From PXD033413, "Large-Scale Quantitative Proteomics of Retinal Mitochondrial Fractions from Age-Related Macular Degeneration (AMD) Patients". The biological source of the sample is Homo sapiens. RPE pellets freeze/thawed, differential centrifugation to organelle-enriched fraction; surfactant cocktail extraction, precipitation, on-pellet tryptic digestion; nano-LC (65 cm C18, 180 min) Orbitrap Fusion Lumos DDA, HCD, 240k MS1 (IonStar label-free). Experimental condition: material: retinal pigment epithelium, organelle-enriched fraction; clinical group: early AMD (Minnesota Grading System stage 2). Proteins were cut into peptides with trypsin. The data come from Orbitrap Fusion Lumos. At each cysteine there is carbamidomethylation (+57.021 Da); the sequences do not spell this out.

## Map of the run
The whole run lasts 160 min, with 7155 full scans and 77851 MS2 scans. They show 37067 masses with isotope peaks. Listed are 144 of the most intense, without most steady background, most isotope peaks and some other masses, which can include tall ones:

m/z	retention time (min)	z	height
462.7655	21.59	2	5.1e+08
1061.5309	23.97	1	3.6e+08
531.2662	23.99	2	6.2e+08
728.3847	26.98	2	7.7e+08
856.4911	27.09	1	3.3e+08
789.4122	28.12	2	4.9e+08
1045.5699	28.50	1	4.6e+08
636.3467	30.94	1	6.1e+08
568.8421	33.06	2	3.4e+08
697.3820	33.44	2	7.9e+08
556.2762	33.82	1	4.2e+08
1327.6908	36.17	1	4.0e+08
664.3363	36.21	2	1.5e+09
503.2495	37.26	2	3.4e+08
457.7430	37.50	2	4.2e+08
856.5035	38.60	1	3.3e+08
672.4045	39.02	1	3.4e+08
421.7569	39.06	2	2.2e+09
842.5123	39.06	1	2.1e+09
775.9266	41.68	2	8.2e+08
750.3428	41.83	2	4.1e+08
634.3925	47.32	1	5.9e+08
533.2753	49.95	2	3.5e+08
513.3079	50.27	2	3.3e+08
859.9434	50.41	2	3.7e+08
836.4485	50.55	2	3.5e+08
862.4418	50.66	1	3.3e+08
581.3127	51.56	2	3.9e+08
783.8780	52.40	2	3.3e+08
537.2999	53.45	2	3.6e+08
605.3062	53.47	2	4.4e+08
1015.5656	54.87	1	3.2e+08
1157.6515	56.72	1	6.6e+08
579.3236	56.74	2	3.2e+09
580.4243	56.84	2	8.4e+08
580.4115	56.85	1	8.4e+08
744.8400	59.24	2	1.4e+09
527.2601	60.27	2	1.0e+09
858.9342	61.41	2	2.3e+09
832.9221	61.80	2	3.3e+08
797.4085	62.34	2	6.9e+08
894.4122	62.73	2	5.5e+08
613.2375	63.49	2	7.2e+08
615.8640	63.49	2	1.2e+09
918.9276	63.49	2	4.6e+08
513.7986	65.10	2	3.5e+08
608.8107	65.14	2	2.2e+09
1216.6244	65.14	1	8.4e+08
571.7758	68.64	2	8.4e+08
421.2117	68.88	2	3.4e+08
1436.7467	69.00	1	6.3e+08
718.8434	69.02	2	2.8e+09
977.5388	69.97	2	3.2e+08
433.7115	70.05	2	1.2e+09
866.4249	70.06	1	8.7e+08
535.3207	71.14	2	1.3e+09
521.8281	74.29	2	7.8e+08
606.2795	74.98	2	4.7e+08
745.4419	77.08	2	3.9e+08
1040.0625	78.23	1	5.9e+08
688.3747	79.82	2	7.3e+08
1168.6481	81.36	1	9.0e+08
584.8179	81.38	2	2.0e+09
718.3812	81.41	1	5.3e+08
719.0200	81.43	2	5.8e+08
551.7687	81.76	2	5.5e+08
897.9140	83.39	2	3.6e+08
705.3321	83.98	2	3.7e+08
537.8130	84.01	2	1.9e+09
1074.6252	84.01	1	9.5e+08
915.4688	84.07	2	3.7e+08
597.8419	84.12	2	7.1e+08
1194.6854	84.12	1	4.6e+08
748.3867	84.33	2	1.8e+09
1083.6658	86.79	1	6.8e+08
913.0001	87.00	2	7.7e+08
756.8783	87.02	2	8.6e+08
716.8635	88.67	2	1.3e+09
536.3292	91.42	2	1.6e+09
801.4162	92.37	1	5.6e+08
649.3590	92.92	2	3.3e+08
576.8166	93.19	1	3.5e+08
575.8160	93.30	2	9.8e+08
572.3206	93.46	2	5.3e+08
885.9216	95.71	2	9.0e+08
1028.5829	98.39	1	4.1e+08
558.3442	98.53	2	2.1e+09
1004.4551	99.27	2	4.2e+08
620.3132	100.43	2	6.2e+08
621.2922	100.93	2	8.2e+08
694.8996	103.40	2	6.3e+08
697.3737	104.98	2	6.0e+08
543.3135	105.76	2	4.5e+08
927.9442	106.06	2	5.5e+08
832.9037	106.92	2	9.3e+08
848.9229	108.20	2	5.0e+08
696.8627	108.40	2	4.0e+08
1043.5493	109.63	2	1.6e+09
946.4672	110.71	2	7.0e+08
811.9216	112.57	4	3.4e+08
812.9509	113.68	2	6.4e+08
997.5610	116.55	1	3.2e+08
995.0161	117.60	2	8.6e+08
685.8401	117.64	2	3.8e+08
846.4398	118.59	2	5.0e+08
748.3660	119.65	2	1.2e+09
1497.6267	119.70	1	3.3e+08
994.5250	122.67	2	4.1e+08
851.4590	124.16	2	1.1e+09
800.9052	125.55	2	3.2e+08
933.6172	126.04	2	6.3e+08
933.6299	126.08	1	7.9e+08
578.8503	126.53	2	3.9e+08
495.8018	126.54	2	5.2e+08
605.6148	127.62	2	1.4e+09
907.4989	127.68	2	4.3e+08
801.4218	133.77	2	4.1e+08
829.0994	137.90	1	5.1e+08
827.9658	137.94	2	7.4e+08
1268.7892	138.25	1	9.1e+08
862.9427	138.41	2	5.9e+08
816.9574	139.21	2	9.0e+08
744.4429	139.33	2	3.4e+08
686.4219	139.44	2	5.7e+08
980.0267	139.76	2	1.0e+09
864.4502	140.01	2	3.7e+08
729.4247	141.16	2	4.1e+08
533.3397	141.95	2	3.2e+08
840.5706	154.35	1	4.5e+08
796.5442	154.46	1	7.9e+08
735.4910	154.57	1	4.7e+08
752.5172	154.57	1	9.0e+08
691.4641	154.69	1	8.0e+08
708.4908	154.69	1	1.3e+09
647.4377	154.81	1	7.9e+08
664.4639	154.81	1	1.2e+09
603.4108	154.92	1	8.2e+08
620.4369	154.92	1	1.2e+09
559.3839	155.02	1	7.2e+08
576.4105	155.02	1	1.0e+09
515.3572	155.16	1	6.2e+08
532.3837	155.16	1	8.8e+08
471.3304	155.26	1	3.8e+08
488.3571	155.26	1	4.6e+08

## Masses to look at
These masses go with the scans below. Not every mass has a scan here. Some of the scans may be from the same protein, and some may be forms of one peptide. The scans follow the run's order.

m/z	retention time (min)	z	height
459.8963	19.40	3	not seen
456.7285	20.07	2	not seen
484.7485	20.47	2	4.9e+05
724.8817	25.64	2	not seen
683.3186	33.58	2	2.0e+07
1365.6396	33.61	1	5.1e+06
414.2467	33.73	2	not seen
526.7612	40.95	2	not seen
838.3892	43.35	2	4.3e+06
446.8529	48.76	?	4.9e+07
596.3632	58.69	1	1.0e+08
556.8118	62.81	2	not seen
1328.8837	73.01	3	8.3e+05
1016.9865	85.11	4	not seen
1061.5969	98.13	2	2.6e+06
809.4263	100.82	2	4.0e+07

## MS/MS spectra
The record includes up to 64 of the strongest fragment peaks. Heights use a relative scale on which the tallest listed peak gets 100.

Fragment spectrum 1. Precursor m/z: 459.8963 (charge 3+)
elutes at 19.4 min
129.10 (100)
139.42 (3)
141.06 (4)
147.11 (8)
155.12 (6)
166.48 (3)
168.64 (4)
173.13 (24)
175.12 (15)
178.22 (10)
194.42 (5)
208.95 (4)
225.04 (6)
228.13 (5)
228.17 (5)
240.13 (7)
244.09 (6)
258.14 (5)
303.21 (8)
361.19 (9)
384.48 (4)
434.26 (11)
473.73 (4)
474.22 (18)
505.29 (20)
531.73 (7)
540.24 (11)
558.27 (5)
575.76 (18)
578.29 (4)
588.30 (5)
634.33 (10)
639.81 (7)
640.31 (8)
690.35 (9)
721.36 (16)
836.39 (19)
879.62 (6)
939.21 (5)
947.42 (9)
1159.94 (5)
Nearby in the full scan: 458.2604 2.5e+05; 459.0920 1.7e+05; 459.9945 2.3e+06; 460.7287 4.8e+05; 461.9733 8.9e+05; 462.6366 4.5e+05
Labelled peaks:
mz,ion
175.12,y1
303.21,y2
434.26,y3
505.29,y4
634.33,y5
721.36,y6
361.19,y6^2+
836.39,y7
540.24,y9^2+
575.76,y10^2+
639.81,y11^2+
228.17,b2
947.42,y8-NH3
473.73,y8-H2O^2+
474.22,y8-NH3^2+
531.73,y9-NH3^2+
244.09,int DQ
640.31,y11^2+ iso1
Best candidate: VKADQDSEAMKR
Certainty: 0.99

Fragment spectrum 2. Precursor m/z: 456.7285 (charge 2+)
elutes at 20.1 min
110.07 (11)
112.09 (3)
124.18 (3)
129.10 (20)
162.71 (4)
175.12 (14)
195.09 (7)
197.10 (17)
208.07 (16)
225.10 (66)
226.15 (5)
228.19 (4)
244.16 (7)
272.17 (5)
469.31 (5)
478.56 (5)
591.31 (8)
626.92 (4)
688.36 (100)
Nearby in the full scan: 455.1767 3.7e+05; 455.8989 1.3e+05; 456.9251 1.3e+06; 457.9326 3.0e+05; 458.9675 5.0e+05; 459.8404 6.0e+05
Labelled peaks:
mz,ion
175.12,y1
688.36,y6
225.10,b2
197.10,a2
110.07,immonium H
112.09,immonium R-NH3
Best candidate: HSSPITDR
Certainty: 0.80

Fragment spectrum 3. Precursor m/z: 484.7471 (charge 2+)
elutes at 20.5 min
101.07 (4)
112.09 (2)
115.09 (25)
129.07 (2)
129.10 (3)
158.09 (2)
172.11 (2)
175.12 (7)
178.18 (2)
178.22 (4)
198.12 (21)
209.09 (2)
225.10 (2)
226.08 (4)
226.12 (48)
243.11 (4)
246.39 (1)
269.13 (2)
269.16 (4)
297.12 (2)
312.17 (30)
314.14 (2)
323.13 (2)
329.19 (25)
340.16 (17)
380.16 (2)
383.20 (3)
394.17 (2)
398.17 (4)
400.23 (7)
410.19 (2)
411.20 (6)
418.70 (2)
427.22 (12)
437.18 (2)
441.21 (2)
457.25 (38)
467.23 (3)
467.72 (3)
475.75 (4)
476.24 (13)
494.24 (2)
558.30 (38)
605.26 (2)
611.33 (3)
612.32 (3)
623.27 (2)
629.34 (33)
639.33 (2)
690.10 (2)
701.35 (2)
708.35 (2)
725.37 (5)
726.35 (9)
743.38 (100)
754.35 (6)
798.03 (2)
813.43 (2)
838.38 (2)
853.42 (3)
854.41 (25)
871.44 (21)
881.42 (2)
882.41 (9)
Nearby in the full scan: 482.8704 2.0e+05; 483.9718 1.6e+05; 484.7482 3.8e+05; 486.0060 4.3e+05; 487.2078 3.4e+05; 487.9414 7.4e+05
Labelled peaks:
mz,ion
175.12,y1
329.19,y3
400.23,y4
457.25,y5
558.30,y6
629.34,y7
743.38,y8
871.44,y9
226.12,b2
340.16,b3
411.20,b4
158.09,y1-NH3
383.20,y4-NH3
611.33,y7-H2O
725.37,y8-H2O
726.35,y8-NH3
853.42,y9-H2O
854.41,y9-NH3
427.22,y9-H2O^2+
209.09,b2-NH3
323.13,b3-NH3
394.17,b4-NH3
494.24,b5-H2O
198.12,a2
312.17,a3
475.75,p-H2O^2+
476.24,p-NH3^2+
129.07,int GA
243.11,int QN
101.07,immonium Q
112.09,immonium R-NH3
Best candidate: PQNATGAPGR
Certainty: 0.99

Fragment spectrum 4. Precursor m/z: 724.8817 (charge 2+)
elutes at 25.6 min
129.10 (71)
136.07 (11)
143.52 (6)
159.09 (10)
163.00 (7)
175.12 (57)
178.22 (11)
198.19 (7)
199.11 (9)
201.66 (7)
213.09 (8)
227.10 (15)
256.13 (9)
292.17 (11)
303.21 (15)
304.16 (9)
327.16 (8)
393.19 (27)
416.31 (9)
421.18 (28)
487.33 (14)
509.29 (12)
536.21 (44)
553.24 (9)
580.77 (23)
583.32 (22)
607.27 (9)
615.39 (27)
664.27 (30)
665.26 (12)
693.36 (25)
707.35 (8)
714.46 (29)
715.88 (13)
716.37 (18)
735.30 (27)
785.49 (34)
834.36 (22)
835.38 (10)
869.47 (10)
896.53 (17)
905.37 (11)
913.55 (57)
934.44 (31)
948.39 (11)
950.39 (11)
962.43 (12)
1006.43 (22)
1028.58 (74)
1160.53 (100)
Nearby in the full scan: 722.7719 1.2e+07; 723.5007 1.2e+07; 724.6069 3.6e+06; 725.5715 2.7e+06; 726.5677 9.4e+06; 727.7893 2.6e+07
Labelled peaks:
mz,ion
175.12,y1
303.21,y2
487.33,y4
615.39,y5
714.46,y6
785.49,y7
913.55,y8
1028.58,y9
583.32,y10^2+
421.18,b4
536.21,b5
664.27,b6
735.30,b7
834.36,b8
962.43,b9
896.53,y8-NH3
256.13,a3
393.19,a4
715.88,p-H2O^2+
716.37,p-NH3^2+
Best candidate: [Gln->pyro-Glu]-QATHDQAVQALKR
Certainty: 0.99

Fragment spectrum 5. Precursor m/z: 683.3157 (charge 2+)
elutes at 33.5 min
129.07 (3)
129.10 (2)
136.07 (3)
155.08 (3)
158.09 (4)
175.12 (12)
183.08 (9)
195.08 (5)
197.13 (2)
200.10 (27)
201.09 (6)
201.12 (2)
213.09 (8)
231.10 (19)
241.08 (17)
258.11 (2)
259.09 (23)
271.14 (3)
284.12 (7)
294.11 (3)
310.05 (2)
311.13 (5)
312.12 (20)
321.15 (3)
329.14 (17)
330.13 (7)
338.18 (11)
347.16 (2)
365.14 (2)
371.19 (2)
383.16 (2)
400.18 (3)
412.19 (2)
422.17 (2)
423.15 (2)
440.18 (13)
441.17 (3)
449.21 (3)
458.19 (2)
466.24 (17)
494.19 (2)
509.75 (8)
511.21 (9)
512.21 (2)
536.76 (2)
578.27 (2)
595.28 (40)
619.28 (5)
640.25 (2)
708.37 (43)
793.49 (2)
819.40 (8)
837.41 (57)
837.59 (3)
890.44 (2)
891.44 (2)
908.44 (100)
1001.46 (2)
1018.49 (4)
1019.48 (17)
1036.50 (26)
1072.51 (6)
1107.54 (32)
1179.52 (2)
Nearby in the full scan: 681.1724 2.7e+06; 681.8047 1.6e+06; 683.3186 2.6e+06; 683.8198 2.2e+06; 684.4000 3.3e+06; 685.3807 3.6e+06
Labelled peaks:
mz,ion
175.12,y1
338.18,y2
466.24,y3
595.28,y4
708.37,y5
837.41,y6
908.44,y7
1036.50,y8
1107.54,y9
259.09,b2
330.13,b3
458.19,b4
158.09,y1-NH3
321.15,y2-NH3
449.21,y3-NH3
819.40,y6-H2O
890.44,y7-H2O
1018.49,y8-H2O
1019.48,y8-NH3
509.75,y8-H2O^2+
241.08,b2-H2O
312.12,b3-H2O
440.18,b4-H2O
511.21,b5-H2O
640.25,b6-H2O
231.10,a2
183.08,int EA-H2O
200.10,int AQ
201.09,int EA
258.11,int EQ
271.14,int AQA
311.13,int EAQ-H2O
329.14,int EAQ
400.18,int EAQA
136.07,immonium Y
891.44,y7-H2O iso1
Best candidate: EEAQAEIEQYR
Certainty: 0.99

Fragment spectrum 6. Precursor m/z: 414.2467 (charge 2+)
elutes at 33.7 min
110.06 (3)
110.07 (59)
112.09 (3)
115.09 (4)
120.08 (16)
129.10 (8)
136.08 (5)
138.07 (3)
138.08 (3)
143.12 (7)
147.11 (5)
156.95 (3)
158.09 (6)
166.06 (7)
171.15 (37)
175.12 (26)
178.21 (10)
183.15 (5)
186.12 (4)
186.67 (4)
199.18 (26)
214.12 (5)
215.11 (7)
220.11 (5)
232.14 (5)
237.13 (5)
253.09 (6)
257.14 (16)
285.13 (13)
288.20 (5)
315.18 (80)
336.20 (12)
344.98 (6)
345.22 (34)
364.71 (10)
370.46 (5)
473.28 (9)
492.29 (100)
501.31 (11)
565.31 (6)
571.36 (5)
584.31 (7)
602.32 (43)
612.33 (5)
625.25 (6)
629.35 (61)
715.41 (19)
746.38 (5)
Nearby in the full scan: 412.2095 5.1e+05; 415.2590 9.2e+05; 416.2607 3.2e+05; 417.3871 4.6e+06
Labelled peaks:
mz,ion
175.12,y1
232.14,y2
345.22,y3
492.29,y4
629.35,y5
315.18,y5^2+
364.71,y6^2+
336.20,b3
158.09,y1-NH3
215.11,y2-NH3
612.33,y5-NH3
171.15,a2
237.13,int VH
257.14,int HF-CO
285.13,int HF
110.07,immonium H
112.09,immonium R-NH3
120.08,immonium F
Best candidate: VVHFLGR
Certainty: 0.99

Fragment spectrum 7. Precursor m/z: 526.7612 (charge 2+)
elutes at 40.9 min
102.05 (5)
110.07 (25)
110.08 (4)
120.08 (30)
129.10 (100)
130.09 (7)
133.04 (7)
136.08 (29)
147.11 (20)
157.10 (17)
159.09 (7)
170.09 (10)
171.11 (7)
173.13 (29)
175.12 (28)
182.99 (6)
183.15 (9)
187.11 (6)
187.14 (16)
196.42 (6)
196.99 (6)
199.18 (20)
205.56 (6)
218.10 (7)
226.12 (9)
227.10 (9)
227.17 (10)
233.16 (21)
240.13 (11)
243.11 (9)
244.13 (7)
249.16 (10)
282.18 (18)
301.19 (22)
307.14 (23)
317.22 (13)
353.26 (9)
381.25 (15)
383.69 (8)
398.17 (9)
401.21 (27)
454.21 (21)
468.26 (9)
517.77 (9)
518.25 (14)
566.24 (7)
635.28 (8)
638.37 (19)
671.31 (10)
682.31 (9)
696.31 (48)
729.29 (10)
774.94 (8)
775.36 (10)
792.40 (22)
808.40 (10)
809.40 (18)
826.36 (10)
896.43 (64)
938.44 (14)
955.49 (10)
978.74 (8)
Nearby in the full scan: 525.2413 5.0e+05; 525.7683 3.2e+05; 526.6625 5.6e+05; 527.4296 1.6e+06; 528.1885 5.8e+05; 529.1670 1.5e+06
Labelled peaks:
mz,ion
147.11,y1
307.14,y2
454.21,y3
696.31,y5
809.40,y6
896.43,y7
157.10,b2
244.13,b3
130.09,y1-NH3
226.12,b3-H2O
129.10,a2
518.25,p-NH3^2+
120.08,immonium F
133.04,immonium C(cam)
Best candidate: GVSINQFCK
Certainty: 0.99

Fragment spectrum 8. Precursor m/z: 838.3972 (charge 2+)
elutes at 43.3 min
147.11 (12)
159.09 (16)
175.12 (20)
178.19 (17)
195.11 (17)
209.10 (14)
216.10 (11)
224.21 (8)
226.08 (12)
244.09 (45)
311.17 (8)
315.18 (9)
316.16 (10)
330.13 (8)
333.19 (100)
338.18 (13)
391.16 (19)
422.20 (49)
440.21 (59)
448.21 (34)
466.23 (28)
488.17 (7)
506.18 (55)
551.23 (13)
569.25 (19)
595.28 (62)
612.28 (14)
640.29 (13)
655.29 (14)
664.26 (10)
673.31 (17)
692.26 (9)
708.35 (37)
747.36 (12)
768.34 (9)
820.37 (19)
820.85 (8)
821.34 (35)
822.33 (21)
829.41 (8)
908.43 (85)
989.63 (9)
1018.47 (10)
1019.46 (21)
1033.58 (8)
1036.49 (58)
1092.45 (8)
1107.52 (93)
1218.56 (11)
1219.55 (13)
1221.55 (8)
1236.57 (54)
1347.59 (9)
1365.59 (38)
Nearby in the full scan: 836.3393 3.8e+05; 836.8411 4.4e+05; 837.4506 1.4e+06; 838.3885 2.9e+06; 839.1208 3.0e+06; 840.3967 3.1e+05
Against scan 5, the neutral mass is about 310.16 Da heavier. The peaks in common include scan 5's y1, y2, y3, y4, y5, y7, y8 and y9. Moved by the same mass: that scan's b2 to 569.25 (b5 here), b3 to 640.29 (b6 here), b4 to 768.34 (b7 here).
Labelled peaks:
mz,ion
175.12,y1
338.18,y2
466.23,y3
595.28,y4
708.35,y5
908.43,y7
1036.49,y8
1107.52,y9
1236.57,y10
1365.59,y11
747.36,y12^2+
311.17,b3
440.21,b4
569.25,b5
640.29,b6
768.34,b7
820.37,y6-NH3
1018.47,y8-H2O
1019.46,y8-NH3
1218.56,y10-H2O
1219.55,y10-NH3
1347.59,y11-H2O
422.20,b4-H2O
551.23,b5-H2O
330.13,int EEA
Best candidate: [Gln->pyro-Glu]-QAKEEAQAEIEQYR
Certainty: 0.99

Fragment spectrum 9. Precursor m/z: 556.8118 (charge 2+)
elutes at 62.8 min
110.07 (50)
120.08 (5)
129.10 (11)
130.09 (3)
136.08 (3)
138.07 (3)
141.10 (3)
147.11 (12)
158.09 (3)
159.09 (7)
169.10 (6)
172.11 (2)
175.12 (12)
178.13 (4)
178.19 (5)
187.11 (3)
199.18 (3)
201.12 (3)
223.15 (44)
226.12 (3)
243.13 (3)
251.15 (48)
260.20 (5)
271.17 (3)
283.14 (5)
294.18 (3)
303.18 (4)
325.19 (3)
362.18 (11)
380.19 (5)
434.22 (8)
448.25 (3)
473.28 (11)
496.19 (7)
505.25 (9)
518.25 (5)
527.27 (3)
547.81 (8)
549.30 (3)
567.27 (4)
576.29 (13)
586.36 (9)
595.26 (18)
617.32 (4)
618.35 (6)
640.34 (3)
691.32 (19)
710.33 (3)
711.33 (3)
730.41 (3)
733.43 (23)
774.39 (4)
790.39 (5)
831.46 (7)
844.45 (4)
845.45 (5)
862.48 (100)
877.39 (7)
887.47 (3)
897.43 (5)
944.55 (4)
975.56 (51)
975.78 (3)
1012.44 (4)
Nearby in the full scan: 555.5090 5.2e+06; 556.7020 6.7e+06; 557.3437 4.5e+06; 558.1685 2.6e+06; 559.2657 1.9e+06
Labelled peaks:
mz,ion
175.12,y1
473.28,y4
586.36,y5
733.43,y6
862.48,y7
975.56,y8
251.15,b2
380.19,b3
640.34,b5
158.09,y1-NH3
271.17,y2-NH3
845.45,y7-NH3
362.18,b3-H2O
223.15,a2
547.81,p-H2O^2+
243.13,int LE
110.07,immonium H
120.08,immonium F
Best candidate: HLEFLGQLR
Certainty: 0.99
Probable co-eluting peptide: DWHGVPGQVDAAMAGR, 3+, precursor 556.26. Ions: y3 303.18, y4 434.22, b4 496.19, y5 505.25, y6 576.29, b5 595.26, y7 691.32, y8 790.39, b8 877.39

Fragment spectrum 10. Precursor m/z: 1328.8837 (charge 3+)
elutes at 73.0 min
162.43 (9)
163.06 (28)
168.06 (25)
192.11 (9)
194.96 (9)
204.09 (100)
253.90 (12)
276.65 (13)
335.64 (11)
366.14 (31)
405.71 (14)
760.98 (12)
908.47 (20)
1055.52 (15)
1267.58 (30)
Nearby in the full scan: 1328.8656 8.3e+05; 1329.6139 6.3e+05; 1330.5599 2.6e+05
Labelled peaks: nothing assigned
Best candidate: no reliable match

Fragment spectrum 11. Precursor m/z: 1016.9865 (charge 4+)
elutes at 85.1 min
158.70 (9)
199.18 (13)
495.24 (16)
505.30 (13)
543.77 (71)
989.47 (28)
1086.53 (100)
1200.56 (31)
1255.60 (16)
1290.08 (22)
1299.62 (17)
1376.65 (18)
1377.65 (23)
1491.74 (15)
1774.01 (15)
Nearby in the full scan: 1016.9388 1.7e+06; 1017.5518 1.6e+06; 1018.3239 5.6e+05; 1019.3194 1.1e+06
Labelled peaks:
mz,ion
505.30,y5
989.47,y9
495.24,y9^2+
1086.53,y10
543.77,y10^2+
1200.56,y11
1376.65,b26^2+
1290.08,b24-NH3^2+
199.18,a2
Best candidate: ILKPAEGNPTDQAGFSEDRDFGYSVGLNPPEEEAVTSK
Certainty: 0.60

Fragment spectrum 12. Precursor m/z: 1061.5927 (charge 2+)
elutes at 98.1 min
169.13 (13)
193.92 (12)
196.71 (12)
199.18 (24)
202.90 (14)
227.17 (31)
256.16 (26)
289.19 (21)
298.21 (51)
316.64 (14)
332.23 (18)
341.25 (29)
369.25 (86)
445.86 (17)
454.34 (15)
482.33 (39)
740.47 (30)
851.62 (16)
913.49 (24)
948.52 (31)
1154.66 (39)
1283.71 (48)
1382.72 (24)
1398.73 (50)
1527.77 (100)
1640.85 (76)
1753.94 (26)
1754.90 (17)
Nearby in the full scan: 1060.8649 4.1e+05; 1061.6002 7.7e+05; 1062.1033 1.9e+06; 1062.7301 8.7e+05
Labelled peaks:
mz,ion
289.19,y3
740.47,y7
1154.66,y12
1283.71,y13
1398.73,y14
1527.77,y15
1640.85,y16
1753.94,y17
948.52,y19^2+
227.17,b2
298.21,b3
369.25,b4
482.33,b5
1382.72,b14
199.18,a2
341.25,a4
454.34,a5
256.16,int LAA
Best candidate: LLAALLEDEGGSGRPLLQAAK
Certainty: 0.99

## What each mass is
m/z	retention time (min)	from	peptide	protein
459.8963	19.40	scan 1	VKADQDSEAMKR	TLN1
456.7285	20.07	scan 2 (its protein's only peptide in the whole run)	HSSPITDR (uncertain)	DRP2, if the peptide is right (rests on one peptide)
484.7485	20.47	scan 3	PQNATGAPGR	RAB5C
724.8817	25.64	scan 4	[Gln->pyro-Glu]-QATHDQAVQALKR	SNTB2
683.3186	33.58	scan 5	EEAQAEIEQYR	ATP6V1G1
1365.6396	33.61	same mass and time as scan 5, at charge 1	EEAQAEIEQYR	ATP6V1G1
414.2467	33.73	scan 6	VVHFLGR	GYG1
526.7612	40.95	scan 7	GVSINQFCK	MRPL11
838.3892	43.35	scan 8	[Gln->pyro-Glu]-QAKEEAQAEIEQYR	ATP6V1G1
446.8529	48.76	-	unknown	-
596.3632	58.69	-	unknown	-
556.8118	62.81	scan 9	HLEFLGQLR	KLC4 (or a close relative)
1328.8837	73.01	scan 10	unknown	-
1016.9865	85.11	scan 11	ILKPAEGNPTDQAGFSEDRDFGYSVGLNPPEEEAVTSK (uncertain)	ANKLE2, if the peptide is right
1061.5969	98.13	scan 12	LLAALLEDEGGSGRPLLQAAK	TLN1
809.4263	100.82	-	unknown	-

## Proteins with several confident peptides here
- Scans 1 and 12: 2 peptides of Talin-1 (TLN1, Q9Y490). These scans cover residues 593-613 and 2444-2455 of its 2541 residues.
- Scans 5 and 8: 2 peptides of V-type proton ATPase subunit G 1 (ATP6V1G1, O75348). These scans cover residues 35-48 of its 118 residues.